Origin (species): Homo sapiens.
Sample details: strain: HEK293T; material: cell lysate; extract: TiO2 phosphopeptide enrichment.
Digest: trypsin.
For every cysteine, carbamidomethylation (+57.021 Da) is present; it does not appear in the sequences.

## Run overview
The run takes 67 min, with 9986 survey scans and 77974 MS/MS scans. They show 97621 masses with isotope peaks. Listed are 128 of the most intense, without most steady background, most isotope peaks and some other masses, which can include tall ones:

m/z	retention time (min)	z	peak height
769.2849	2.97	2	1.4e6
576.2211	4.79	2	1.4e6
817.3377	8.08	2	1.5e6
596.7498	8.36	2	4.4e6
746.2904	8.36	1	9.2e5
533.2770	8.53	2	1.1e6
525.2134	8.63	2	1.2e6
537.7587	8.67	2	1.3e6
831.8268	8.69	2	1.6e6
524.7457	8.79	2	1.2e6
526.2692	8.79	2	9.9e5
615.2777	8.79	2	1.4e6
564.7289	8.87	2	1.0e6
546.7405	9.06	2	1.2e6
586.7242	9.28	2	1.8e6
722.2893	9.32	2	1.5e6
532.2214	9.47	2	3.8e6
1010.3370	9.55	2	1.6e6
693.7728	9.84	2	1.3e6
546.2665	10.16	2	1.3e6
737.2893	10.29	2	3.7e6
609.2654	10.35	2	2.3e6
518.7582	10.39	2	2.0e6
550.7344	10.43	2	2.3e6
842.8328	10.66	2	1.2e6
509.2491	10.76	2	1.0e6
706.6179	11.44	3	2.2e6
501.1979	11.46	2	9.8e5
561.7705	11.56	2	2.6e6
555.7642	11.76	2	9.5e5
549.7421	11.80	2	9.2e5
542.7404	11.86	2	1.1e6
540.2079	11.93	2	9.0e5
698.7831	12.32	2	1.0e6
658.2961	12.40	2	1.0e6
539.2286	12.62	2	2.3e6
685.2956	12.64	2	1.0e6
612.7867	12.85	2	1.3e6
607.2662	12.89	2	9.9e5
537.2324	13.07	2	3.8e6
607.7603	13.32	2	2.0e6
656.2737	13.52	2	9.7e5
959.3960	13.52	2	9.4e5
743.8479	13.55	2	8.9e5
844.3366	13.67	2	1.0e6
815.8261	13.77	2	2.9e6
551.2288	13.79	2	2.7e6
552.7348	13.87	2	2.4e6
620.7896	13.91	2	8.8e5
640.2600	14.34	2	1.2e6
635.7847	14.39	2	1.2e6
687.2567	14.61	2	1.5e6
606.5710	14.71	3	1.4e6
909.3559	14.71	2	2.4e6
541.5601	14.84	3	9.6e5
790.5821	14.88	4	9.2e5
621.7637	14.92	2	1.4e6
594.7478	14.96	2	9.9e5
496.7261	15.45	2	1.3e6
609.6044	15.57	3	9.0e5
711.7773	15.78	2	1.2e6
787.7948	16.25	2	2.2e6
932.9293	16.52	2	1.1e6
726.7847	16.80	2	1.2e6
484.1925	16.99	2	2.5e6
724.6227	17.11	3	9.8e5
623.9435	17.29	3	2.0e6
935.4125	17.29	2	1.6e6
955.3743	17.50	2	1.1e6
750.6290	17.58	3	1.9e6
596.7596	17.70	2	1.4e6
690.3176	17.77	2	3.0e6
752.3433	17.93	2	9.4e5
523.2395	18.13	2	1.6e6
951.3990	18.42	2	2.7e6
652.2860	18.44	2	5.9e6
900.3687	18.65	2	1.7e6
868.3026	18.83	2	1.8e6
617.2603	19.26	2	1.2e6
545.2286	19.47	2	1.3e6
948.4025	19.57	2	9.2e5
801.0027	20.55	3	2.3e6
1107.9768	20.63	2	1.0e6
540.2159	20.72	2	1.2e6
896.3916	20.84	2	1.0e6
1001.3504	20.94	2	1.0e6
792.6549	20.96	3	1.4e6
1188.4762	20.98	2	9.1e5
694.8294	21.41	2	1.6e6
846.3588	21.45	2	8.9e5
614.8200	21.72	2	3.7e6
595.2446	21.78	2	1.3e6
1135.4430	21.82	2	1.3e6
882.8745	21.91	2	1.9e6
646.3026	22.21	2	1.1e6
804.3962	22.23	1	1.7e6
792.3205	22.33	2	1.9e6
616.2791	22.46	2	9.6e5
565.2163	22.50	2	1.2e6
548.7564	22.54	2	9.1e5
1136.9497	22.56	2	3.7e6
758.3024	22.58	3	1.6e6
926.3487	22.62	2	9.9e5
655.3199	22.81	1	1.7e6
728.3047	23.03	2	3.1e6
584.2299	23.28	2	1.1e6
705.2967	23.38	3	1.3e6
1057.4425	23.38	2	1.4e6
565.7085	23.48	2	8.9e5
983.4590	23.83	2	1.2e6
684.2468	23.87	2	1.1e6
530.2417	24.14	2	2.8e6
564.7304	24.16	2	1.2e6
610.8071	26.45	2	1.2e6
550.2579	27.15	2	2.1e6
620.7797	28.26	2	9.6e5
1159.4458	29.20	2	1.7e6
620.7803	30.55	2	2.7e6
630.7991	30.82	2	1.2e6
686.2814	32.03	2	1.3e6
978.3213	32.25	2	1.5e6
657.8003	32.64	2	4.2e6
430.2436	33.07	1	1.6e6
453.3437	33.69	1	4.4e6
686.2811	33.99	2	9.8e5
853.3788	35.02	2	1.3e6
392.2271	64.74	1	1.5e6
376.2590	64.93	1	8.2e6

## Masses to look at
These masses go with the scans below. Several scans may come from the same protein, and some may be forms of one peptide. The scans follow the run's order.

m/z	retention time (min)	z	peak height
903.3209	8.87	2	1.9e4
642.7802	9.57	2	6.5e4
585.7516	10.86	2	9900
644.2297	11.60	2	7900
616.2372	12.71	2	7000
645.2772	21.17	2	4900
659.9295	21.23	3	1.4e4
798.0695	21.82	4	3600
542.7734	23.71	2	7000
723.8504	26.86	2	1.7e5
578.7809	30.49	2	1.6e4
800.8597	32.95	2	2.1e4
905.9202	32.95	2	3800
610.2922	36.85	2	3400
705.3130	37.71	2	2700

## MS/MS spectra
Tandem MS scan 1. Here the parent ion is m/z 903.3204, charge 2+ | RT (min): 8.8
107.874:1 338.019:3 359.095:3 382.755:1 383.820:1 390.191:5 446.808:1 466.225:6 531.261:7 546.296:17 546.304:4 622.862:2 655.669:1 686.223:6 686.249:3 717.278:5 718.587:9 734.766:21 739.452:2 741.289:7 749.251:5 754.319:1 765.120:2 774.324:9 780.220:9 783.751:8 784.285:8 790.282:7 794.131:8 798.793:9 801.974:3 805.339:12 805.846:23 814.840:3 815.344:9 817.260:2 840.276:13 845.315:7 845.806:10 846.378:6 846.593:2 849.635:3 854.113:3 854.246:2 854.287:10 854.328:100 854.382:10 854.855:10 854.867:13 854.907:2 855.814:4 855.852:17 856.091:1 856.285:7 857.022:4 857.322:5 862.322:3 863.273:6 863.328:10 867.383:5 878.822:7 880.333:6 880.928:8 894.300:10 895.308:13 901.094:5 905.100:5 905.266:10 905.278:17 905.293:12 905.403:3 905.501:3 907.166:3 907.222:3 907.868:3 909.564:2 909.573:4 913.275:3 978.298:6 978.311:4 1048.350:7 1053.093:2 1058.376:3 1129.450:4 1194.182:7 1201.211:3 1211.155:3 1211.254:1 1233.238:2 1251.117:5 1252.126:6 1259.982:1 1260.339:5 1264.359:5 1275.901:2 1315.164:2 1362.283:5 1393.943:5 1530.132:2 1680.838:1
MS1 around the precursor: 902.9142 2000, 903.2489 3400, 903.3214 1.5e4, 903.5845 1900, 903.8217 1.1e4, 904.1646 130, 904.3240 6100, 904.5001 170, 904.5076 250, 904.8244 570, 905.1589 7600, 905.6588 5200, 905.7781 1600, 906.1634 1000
Candidate sequences:
#1 (pyro)-QKPES(ph)DDDS(ph)DRENK	very strong, 99%
Fragment assignments: 854.328 prec-H3PO4^2; 734.766 y12-H3PO4^2; 546.296 y4; 894.300 prec-H2O^2; 783.751 y12^2; 466.225 b4; 863.273 b7; 880.333 b8-H3PO4; 1260.339 b10; 390.191 y3; 978.311 b8; 1058.376 y8; 686.249 y11-H3PO4^2

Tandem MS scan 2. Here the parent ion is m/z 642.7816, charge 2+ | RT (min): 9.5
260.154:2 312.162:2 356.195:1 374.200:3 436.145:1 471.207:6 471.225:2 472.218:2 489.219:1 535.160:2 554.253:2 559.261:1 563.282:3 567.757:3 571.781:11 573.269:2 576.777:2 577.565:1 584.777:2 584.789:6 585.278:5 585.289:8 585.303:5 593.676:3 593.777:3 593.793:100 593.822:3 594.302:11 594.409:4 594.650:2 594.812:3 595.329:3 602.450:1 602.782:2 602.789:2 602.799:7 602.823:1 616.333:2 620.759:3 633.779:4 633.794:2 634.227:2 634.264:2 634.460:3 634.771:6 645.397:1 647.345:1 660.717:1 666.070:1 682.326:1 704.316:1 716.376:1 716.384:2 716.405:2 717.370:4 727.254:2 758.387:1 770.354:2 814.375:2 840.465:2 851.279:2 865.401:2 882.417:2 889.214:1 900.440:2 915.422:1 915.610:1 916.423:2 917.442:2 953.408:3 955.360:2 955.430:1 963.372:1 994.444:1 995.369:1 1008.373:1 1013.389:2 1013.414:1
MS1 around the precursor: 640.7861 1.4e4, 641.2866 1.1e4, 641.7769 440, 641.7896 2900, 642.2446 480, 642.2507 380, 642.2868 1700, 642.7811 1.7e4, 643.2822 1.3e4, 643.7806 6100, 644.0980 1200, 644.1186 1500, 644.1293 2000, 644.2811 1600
Candidate sequences:
#1 RMNS(ph)TGGQTPR	moderate, 75%
#2 RMNSTGGQT(ph)PR	very weak, 10%
#3 RMNST(ph)GGQTPR	very weak, 10%
The doubt is over which residue is modified.
Fragment assignments (first sequence): 593.793 prec-H3PO4^2; 471.207 b4-H3PO4; 633.779 prec-H2O^2; 374.200 a3; 634.264 prec-NH3^2; 814.375 b8-H3PO4; 260.154 a2; 727.254 b6; 1013.389 b9; 915.422 b9-H3PO4; 356.195 y3-NH3; 995.369 b9-H2O; 716.376 y7

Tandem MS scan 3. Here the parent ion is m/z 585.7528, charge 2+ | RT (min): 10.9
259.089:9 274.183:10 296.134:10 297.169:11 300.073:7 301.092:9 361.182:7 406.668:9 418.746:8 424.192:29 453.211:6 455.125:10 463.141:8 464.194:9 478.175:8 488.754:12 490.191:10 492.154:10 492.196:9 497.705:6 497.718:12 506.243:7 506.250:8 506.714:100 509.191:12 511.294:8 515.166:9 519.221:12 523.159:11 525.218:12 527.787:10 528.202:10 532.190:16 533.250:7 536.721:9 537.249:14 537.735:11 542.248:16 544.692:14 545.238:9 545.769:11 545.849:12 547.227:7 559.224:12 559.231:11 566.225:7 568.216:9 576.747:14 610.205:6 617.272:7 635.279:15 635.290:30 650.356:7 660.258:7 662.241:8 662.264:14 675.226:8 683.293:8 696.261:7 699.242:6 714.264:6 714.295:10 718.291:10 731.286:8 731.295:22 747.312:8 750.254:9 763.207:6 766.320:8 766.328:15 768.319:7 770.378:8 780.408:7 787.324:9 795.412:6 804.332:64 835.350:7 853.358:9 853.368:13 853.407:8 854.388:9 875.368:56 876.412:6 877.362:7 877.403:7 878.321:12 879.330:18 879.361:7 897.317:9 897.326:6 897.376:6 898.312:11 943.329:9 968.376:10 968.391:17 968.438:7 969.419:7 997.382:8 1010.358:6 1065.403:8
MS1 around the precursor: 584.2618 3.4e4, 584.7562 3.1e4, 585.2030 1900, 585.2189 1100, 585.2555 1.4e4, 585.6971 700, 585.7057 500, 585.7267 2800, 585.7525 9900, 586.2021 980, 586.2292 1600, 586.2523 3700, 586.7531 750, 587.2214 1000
Candidate sequences:
#1 SAHAGTY(ph)EVR	very strong, 99%
Fragment assignments: 506.714 y8^2; 804.332 y6; 875.368 y7; 424.192 b5; 576.747 prec-H2O^2; 274.183 y2; 296.134 b3; 750.254 b7-H2O; 897.317 b8; 747.312 y5; 497.705 y8-H2O^2

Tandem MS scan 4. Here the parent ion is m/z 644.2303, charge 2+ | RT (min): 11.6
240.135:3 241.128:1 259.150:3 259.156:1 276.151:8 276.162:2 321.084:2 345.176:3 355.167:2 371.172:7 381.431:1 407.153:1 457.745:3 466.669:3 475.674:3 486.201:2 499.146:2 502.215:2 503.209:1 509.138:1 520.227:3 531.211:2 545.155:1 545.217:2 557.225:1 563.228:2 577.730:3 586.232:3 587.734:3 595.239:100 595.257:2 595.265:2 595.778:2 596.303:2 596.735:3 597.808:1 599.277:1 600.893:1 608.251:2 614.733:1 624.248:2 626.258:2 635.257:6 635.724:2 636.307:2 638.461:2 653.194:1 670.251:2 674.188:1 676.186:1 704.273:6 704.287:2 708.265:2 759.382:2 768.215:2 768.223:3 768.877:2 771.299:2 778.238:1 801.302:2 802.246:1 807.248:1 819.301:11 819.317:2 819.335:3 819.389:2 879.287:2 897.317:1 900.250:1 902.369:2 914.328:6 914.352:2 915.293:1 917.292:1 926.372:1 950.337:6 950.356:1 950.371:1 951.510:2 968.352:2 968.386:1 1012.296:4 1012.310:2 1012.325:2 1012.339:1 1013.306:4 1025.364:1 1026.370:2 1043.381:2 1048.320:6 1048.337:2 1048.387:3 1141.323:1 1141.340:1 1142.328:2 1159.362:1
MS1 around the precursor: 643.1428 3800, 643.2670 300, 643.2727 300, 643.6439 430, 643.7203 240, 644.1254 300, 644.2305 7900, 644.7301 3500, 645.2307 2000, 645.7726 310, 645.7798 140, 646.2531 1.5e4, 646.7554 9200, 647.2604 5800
Candidate sequences:
#1 (pyro)-QKMDS(ph)DEDEK	very strong, 99%
Fragment assignments: 595.239 prec-H3PO4^2; 819.301 y7-H3PO4; 276.151 y2; 371.172 b3; 1048.320 y8; 914.328 b8-H3PO4; 635.257 y5; 950.337 y8-H3PO4; 704.273 y6-H3PO4; 1012.296 b8; 240.135 b2; 475.674 y8-H3PO4^2; 768.223 b6; 520.227 y4; 486.201 b4; 670.251 b6-H3PO4; 635.724 prec-NH3^2; 1043.381 b9-H3PO4; 502.215 y4-H2O; 653.194 b5; 917.292 y7; 900.250 y7-NH3; 802.246 y6; 1141.340 b9

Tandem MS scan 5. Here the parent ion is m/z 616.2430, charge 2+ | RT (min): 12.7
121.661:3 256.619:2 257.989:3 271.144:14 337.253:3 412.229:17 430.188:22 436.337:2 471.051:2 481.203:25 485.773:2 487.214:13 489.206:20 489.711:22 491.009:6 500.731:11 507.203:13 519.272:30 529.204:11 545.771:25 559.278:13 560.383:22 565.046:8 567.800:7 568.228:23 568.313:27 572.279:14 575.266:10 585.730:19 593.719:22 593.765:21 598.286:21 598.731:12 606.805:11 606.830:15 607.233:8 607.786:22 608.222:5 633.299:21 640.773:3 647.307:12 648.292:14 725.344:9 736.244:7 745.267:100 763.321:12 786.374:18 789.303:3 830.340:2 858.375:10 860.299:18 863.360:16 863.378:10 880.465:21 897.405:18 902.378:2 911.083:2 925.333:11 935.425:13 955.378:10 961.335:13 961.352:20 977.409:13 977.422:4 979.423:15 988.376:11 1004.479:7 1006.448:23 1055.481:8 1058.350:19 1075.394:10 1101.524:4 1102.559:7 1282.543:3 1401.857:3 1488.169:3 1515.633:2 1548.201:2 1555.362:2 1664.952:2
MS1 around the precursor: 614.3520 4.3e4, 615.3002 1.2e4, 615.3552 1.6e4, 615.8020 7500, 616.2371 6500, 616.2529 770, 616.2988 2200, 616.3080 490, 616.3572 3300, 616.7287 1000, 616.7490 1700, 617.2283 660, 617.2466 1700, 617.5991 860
Candidate sequences:
#1 GVNTDSGS(ph)VCR	weak, 45%
#2 GVNTDS(ph)GSVCR	weak, 40%
The doubt is over which residue is modified.
Fragment assignments (first sequence): 745.267 y6; 489.711 y9-H3PO4^2 M+1; 961.352 y8; 489.206 y9-H3PO4^2; 1058.350 y9-NH3; 860.299 y7; 863.360 y8-H3PO4; 271.144 b3; 977.409 y9-H3PO4; 487.214 b5; 1075.394 y9; 607.233 prec-H2O^2

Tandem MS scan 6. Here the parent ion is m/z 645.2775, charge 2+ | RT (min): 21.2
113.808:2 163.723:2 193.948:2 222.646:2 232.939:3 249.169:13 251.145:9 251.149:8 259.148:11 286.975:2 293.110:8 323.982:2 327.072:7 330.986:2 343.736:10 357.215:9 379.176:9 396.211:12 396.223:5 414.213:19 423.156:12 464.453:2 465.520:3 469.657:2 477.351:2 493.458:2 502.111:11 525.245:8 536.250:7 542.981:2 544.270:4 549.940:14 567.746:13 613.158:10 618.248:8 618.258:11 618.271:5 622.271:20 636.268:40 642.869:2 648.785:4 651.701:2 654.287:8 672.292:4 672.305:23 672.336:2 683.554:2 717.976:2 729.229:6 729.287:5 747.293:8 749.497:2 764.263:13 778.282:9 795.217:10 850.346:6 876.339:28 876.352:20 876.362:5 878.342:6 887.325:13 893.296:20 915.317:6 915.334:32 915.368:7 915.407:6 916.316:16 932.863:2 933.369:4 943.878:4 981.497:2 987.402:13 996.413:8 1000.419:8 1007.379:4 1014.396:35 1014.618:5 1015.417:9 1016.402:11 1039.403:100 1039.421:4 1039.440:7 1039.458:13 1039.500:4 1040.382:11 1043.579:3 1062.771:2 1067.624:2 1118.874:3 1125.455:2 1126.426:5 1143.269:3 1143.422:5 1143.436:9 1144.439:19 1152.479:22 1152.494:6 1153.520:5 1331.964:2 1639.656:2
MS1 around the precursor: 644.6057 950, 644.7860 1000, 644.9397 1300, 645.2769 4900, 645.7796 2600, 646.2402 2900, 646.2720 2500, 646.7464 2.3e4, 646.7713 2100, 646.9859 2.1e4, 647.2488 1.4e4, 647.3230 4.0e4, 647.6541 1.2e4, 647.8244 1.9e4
Candidate sequences:
#1 HLYEEY(ph)VEK	very strong, 99%
Fragment assignments: 1039.403 y7; 636.268 prec-H2O^2; 1014.396 b7; 915.334 b6; 876.339 y6; 672.305 b5; 1152.479 y8; 414.213 b3; 567.746 y8-H2O^2; 396.211 b3-H2O; 618.258 y4; 1143.436 b8; 357.215 y3-H2O; 251.149 b2; 654.287 b5-H2O; 747.293 y5; 525.245 b4-H2O; 293.110 int(YE); 729.287 y5-H2O

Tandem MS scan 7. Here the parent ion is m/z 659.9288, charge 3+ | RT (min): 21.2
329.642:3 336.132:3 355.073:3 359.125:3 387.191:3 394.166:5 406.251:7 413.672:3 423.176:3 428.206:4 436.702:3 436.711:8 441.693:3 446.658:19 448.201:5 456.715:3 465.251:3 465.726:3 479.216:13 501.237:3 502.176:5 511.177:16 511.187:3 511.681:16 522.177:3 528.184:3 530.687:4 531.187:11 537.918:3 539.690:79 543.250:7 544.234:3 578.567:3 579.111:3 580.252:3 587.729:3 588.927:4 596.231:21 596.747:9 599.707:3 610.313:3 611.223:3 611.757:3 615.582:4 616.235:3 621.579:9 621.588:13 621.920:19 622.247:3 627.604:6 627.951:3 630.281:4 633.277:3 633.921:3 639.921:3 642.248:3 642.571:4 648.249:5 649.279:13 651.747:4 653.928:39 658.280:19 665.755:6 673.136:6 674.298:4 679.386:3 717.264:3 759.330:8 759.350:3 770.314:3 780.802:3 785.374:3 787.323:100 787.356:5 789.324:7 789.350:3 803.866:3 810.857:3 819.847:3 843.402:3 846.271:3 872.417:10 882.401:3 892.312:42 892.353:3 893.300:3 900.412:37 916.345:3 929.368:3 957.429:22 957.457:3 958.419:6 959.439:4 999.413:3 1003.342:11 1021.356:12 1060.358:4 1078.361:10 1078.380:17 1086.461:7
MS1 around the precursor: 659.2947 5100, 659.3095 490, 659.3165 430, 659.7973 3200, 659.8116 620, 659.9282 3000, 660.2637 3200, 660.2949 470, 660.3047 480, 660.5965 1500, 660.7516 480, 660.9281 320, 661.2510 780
Candidate sequences:
#1 DQREEELGEY(ph)Y(ph)MKK	very strong, 99%
Fragment assignments: 787.323 b6; 539.690 y7^2; 892.312 y5; 653.928 prec-H2O^3; 900.412 b7; 957.429 b8; 596.231 y8^2; 621.920 y13^3 M+1; 658.280 b5; 446.658 y5^2; 1078.380 y7; 511.681 y6^2 M+1; 511.177 y6^2; 649.279 y4; 621.588 y13^3; 479.216 b8^2; 1021.356 y6; 531.187 y7-NH3^2; 1003.342 y6-H2O; 872.417 a7; 759.330 a6; 406.251 y3; 543.250 int(QREE); 1086.461 b9; 673.136 int(GEY(ph)Y(ph)); 394.166 b6^2; 502.176 y6-H2O^2; 651.747 y9-H2O^2; 530.687 y7-H2O^2; 1060.358 y7-H2O; 630.281 a5; 882.401 b7-H2O; 587.729 y8-NH3^2; 329.642 b5^2; 780.802 y11-H2O^2; 916.345 b13^2; 441.693 b7-H2O^2; 544.234 int(REEE)

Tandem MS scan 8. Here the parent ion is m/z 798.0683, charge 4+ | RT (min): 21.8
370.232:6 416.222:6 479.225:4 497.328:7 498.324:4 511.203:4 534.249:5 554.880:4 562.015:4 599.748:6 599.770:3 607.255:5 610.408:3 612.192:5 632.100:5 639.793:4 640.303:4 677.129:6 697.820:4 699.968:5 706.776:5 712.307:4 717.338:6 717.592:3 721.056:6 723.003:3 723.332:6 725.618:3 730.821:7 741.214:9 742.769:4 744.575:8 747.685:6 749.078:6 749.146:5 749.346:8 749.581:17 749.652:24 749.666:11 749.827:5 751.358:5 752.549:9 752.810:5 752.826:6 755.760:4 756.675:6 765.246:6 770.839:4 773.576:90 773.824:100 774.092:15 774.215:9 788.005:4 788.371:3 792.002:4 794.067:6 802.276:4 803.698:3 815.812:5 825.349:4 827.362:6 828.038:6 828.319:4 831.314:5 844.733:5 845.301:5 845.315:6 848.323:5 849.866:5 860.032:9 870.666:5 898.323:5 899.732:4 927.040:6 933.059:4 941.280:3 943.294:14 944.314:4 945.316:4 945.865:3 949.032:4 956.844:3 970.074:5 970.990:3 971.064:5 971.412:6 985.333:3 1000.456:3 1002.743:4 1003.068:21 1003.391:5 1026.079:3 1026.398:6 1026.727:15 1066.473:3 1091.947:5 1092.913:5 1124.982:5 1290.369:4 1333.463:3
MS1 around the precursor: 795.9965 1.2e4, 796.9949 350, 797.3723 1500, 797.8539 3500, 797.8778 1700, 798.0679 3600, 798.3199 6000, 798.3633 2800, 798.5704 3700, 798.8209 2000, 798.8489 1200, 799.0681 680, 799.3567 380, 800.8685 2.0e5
Candidate sequences: unknown

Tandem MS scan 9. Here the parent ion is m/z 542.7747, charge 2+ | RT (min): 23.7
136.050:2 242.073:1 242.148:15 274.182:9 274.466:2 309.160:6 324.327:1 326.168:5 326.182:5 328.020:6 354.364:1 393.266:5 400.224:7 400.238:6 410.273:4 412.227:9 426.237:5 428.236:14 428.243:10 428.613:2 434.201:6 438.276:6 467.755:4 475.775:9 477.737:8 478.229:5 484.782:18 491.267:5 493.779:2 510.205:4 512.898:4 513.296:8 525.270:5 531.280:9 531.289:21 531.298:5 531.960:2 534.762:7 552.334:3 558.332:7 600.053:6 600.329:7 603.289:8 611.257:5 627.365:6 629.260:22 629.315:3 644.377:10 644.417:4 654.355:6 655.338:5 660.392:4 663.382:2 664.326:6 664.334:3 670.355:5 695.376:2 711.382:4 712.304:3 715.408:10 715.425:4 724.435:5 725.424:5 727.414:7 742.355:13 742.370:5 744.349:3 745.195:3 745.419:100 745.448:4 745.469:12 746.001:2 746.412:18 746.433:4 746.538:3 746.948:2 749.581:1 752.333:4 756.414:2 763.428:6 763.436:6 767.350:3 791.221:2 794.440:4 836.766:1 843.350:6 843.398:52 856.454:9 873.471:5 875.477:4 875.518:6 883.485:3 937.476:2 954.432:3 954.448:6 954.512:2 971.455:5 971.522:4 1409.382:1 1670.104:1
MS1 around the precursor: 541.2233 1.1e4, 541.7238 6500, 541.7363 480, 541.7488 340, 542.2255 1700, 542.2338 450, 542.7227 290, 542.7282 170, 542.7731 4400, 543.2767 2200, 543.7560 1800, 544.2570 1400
Candidate sequences:
#1 IQTLTSS(ph)VR	weak, 60%
#2 IQTLTS(ph)SVR	very weak, 25%
#3 IQTLT(ph)SSVR	very weak, 10%
The doubt is over which residue is modified.
Fragment assignments (first sequence): 745.419 y7-H3PO4; 843.398 y7; 629.260 y5; 531.289 y5-H3PO4; 242.148 b2; 742.355 y6; 644.377 y6-H3PO4; 274.182 y2; 438.276 b4-H2O; 326.168 b3-NH3; 971.455 y8; 611.257 y5-H2O; 873.471 y8-H3PO4; 510.205 y4-H2O; 954.432 y8-NH3; 493.779 prec-H3PO4^2

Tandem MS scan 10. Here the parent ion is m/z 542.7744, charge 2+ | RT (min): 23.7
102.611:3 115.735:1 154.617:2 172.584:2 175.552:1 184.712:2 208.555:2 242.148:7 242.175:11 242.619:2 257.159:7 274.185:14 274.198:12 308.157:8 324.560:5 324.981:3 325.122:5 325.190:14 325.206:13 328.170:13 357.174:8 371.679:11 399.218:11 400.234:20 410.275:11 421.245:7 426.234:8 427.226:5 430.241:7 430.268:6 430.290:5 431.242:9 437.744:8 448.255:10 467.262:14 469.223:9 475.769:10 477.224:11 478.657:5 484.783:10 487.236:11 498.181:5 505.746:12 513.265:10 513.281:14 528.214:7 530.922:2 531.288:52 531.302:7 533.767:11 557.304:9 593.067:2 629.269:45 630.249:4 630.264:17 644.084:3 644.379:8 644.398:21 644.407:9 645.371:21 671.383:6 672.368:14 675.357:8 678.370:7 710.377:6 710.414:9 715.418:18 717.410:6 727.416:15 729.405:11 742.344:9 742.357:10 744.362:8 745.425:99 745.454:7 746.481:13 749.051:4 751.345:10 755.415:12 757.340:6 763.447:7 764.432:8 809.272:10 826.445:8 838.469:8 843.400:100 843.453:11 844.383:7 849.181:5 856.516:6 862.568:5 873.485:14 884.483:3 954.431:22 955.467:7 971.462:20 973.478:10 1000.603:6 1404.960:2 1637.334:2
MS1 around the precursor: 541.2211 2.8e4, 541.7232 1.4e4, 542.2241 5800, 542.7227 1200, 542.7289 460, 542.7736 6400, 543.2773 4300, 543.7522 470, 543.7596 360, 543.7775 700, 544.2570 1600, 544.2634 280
Candidate sequences:
#1 IQTLTSS(ph)VR	weak, 60%
#2 IQTLTS(ph)SVR	very weak, 30%
#3 IQTLT(ph)SSVR	very weak, 10%
The doubt is over which residue is modified.
Fragment assignments (first sequence): 843.400 y7; 745.425 y7-H3PO4; 531.288 y5-H3PO4; 629.269 y5; 954.431 y8-NH3; 971.462 y8; 325.190 b3-H2O; 274.185 y2; 873.485 y8-H3PO4; 371.679 y6^2; 477.224 y8-H2O^2; 533.767 prec-H2O^2; 742.344 y6; 644.379 y6-H3PO4; 242.148 b2; 257.159 y2-NH3; 430.241 y4-H3PO4; 528.214 y4

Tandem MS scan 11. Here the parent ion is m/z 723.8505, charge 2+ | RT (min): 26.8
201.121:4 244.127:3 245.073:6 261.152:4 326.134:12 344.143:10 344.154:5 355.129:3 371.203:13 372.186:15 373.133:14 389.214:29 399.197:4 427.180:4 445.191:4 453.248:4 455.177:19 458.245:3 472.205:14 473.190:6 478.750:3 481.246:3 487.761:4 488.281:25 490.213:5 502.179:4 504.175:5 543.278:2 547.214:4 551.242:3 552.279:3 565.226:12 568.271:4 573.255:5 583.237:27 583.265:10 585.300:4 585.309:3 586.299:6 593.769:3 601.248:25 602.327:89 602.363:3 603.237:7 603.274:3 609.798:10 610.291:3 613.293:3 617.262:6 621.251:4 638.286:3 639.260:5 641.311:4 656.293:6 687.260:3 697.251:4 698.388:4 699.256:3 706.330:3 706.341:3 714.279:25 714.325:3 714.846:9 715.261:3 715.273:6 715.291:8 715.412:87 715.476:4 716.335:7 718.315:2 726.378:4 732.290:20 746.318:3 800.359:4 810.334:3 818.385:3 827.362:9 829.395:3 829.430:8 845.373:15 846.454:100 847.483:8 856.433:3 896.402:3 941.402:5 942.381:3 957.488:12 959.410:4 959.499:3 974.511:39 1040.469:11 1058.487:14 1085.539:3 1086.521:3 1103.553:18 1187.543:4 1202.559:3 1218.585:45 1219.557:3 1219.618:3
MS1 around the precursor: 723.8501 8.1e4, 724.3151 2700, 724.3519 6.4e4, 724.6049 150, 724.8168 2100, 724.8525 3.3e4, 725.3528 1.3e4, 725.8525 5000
Candidate sequences:
#1 EVDEQMLNVQNK	very strong, 99%
Fragment assignments: 846.454 y7; 602.327 y5; 715.412 y6; 1218.585 y10; 974.511 y8; 389.214 y3; 583.237 b5-H2O; 714.279 b6-H2O; 601.248 b5; 488.281 y4; 732.290 b6; 455.177 b4-H2O; 1103.553 y9; 845.373 b7; 372.186 y3-NH3; 472.205 int(VDEQ); 373.133 int(DEQ); 1058.487 b9; 371.203 y3-H2O; 326.134 b3-H2O; 957.488 y8-NH3; 1040.469 b9-H2O; 609.798 y10^2; 344.143 b3; 714.846 prec-H2O^2; 827.362 b7-H2O; 829.430 y7-NH3; 473.190 b4; 941.402 b8-H2O; 504.175 int(DEQM); 573.255 a5; 261.152 y2; 959.410 b8; 698.388 y6-NH3; 445.191 a4; 585.300 y5-NH3; 487.761 y8^2; 201.121 a2; 942.381 b8-NH3; 244.127 y2-NH3; 552.279 y9^2; 715.261 b6-NH3; 1086.521 y9-NH3; 458.245 int(MLNV); 1085.539 y9-H2O; 355.129 int(DEQ-H2O); 543.278 y9-H2O^2

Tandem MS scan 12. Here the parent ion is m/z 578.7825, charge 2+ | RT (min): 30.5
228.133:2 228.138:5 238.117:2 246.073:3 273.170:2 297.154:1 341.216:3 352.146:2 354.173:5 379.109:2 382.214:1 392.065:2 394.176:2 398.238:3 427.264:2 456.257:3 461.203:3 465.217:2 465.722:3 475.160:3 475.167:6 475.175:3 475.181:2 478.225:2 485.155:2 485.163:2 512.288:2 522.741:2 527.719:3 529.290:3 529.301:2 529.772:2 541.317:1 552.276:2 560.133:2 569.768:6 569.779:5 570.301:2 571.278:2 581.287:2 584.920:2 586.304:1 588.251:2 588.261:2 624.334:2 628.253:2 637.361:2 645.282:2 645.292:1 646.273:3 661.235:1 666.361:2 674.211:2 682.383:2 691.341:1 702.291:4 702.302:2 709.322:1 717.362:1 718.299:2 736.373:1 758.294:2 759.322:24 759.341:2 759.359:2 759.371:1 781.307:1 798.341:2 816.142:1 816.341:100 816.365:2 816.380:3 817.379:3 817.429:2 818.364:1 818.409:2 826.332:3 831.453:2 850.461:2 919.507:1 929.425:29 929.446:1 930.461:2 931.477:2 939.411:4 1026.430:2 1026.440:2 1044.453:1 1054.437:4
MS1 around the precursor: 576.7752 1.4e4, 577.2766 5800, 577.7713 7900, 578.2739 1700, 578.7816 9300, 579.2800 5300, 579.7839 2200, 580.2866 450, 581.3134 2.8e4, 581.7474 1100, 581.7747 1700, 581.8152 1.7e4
Candidate sequences:
#1 LNIGGGGLGY(ph)R	very strong, 99%
Fragment assignments: 816.341 y8; 929.425 y9; 759.322 y7; 475.167 y3; 569.779 prec-H2O^2; 341.216 b3; 398.238 b4; 228.133 b2; 512.288 b6; 1026.440 y10-NH3; 628.253 y5-NH3; 645.282 y5; 702.302 y6; 465.217 y9^2; 682.383 b8; 552.276 b7-NH3; 588.251 y4

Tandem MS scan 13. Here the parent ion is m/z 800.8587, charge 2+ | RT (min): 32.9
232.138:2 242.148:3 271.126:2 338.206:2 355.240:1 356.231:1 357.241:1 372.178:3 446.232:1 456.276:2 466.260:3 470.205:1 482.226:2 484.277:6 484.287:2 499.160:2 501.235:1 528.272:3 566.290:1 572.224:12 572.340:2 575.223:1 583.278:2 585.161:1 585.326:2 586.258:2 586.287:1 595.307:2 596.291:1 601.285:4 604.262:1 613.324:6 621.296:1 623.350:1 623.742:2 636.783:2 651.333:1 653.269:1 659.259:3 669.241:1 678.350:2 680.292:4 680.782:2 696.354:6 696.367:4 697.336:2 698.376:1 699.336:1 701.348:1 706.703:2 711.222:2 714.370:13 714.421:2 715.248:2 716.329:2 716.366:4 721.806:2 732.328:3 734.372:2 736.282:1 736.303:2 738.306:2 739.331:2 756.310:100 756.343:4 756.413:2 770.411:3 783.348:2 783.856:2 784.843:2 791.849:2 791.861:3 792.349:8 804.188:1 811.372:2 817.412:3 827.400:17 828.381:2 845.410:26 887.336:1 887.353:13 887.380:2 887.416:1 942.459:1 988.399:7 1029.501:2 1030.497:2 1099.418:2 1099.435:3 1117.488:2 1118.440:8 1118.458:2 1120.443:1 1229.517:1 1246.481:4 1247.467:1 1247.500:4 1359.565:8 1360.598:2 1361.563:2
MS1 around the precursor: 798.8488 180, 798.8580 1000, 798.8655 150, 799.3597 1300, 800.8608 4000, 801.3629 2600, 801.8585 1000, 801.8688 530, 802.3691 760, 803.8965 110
Candidate sequences:
#1 LQLEETMPSPY(ph)GR	very strong, 99%
Fragment assignments: 756.310 y6; 845.410 b7; 827.400 b7-H2O; 887.353 y7; 714.370 b6; 572.224 y4; 792.349 prec-NH3^2; 1359.565 y11; 988.399 y8; 484.277 b4; 696.354 b6-H2O; 613.324 b5; 1246.481 y10; 680.292 y11^2; 817.412 a7; 1099.435 y9-H2O; 372.178 int(LEE); 659.259 y5; 242.148 b2; 466.260 b4-H2O; 828.381 b7-NH3; 791.849 prec-H2O^2; 697.336 b6-NH3; 738.306 y6-H2O; 595.307 b5-H2O; 338.206 b3-NH3; 1030.497 b9 M+1; 232.138 y2; 623.742 y10^2; 1029.501 b9; 585.326 a5; 355.240 b3; 942.459 b8; 596.291 b5-NH3

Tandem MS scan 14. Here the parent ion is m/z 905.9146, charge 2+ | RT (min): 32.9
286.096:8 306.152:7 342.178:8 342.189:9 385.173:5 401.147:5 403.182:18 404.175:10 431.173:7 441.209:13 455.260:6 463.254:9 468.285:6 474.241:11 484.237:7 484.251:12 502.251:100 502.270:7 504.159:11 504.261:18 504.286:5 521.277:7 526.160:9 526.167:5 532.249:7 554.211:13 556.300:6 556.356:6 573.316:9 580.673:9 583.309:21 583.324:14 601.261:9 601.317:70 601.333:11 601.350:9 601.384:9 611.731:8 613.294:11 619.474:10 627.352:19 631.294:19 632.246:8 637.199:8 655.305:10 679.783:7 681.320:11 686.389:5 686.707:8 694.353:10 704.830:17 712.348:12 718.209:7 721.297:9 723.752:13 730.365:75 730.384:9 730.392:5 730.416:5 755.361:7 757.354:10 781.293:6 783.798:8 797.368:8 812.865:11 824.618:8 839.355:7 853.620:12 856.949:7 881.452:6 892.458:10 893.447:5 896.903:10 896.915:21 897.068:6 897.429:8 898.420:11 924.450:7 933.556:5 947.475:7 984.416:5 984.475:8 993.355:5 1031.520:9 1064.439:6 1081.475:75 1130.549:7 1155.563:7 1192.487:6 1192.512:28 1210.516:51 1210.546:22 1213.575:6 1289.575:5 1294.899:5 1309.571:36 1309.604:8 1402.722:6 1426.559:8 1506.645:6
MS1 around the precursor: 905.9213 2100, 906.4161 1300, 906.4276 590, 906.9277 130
Candidate sequences:
#1 VSDTVVEPY(ph)NATLSVH	very strong, 99%
Fragment assignments: 502.251 b5; 1081.475 y9; 730.365 b7; 601.317 b6; 1210.516 y10; 1309.571 y11; 1192.512 y10-H2O; 896.915 prec-H2O^2; 583.309 b6-H2O; 627.352 y6; 403.182 b4; 704.830 y12^2; 712.348 b7-H2O; 812.865 y14^2; 655.305 y11^2; 342.178 y3; 755.361 y13^2; 484.237 b5-H2O; 455.260 y4; 1064.439 y9-NH3; 556.300 y5; 984.416 y8; 385.173 b4-H2O; 526.167 int(PY(ph)NA)

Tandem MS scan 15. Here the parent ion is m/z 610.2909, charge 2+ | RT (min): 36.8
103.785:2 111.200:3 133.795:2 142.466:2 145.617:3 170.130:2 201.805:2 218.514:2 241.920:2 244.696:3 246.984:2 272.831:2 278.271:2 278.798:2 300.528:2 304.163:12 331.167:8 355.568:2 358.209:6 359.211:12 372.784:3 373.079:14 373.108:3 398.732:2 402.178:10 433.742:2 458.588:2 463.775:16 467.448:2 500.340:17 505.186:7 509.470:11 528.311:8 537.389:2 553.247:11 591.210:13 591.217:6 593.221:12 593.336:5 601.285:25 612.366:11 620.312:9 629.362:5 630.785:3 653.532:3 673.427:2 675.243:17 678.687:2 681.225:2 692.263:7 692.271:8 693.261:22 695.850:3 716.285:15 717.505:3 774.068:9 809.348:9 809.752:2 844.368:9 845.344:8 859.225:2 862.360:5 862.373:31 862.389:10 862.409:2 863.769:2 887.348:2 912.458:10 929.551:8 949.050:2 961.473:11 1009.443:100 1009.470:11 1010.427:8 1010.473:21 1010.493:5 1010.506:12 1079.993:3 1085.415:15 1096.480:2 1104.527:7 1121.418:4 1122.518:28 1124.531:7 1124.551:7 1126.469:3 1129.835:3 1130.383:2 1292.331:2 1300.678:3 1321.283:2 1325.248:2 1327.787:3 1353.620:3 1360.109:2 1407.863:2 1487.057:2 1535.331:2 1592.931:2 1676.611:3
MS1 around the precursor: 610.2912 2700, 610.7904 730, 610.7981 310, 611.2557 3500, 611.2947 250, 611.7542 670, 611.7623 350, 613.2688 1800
Candidate sequences:
#1 PIFGLTSNY(ph)K	strong, 85%
#2 anything else	very weak, 15%
Fragment assignments: 1009.443 y8; 862.373 y7; 1122.518 y9; 601.285 prec-H2O^2; 675.243 y5-NH3; 553.247 y9-NH3^2; 844.368 y7-H2O; 845.344 y7-NH3; 528.311 b5; 1104.527 y9-H2O; 692.263 y5; 358.209 b3; 591.217 y4; 629.362 b6

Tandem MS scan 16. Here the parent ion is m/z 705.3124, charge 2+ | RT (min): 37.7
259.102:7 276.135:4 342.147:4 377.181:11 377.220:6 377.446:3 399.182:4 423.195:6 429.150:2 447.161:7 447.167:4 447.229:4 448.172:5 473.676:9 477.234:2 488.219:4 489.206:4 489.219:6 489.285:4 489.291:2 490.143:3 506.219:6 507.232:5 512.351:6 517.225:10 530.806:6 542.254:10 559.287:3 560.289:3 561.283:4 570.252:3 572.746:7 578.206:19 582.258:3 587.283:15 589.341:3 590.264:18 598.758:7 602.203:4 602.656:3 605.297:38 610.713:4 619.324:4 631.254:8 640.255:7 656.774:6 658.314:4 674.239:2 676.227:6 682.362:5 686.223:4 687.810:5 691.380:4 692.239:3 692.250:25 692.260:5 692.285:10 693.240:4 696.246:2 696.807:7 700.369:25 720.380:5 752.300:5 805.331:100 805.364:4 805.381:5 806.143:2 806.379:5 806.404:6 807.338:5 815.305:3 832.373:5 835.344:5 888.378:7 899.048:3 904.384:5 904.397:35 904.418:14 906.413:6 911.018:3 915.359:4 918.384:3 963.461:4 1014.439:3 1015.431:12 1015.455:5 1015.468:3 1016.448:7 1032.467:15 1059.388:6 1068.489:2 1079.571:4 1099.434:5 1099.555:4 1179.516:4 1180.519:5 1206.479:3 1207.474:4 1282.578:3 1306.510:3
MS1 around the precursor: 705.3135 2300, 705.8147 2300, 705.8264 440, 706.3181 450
Candidate sequences:
#1 ETFQVLNMY(ph)GK	very strong, 99%
Fragment assignments: 805.331 y6; 605.297 b5; 904.397 y7; 692.250 y5; 700.369 b6-H2O; 578.206 y4; 590.264 y9^2; 587.283 b5-H2O; 1032.467 y8; 1015.431 y8-NH3; 377.181 int(TFQ); 696.807 prec-NH3^2; 506.219 b4; 1180.519 y9 M+1; 489.206 b4-NH3; 447.167 y3; 488.219 b4-H2O; 276.135 int(FQ); 1179.516 y9; 963.461 b8; 602.203 int(LNMY(ph)); 1206.479 b9; 429.150 y3-H2O

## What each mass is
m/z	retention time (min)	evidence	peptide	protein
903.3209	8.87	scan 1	(pyro)-QKPES(ph)DDDS(ph)DRENK	IWS1
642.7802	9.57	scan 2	RMNS(ph)TGGQTPR (site uncertain)	IWS1
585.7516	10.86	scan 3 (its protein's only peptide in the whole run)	SAHAGTY(ph)EVR	SSR4 (rests on one peptide)
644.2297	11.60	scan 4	(pyro)-QKMDS(ph)DEDEK	IWS1
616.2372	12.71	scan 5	GVNTDSGS(ph)VCR (site uncertain)	PEPD
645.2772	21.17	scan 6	HLYEEY(ph)VEK	BRD7
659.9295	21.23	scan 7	DQREEELGEY(ph)Y(ph)MKK	SUPT5H
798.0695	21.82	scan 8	unassigned	-
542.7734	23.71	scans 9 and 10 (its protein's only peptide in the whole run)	IQTLTSS(ph)VR (site uncertain)	POR (rests on one peptide)
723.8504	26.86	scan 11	EVDEQMLNVQNK	TUBB4B (or a close relative)
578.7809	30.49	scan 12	LNIGGGGLGY(ph)R	DDX42
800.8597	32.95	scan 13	LQLEETMPSPY(ph)GR	TOP2B
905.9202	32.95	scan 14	VSDTVVEPY(ph)NATLSVH	TUBB4B (or a close relative)
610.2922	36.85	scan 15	PIFGLTSNY(ph)K	IWS1
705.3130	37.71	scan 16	ETFQVLNMY(ph)GK	SUPT5H

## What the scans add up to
- Scans 1, 2, 4 and 15: 4 peptides of Protein IWS1 homolog (IWS1, Q96ST2). These scans cover residues 325-338, 373-382, 688-697 and 717-727 of its 819 residues.
- Scans 7 and 16: 2 peptides of Transcription elongation factor SPT5 (SUPT5H, O00267). These scans cover residues 131-144 and 556-566 of its 1087 residues.
- Scans 11 and 14: 2 peptides of Tubulin beta-4B chain (TUBB4B, P68371). These scans cover residues 175-190 and 325-336 of its 445 residues. Each could also come from a close relative.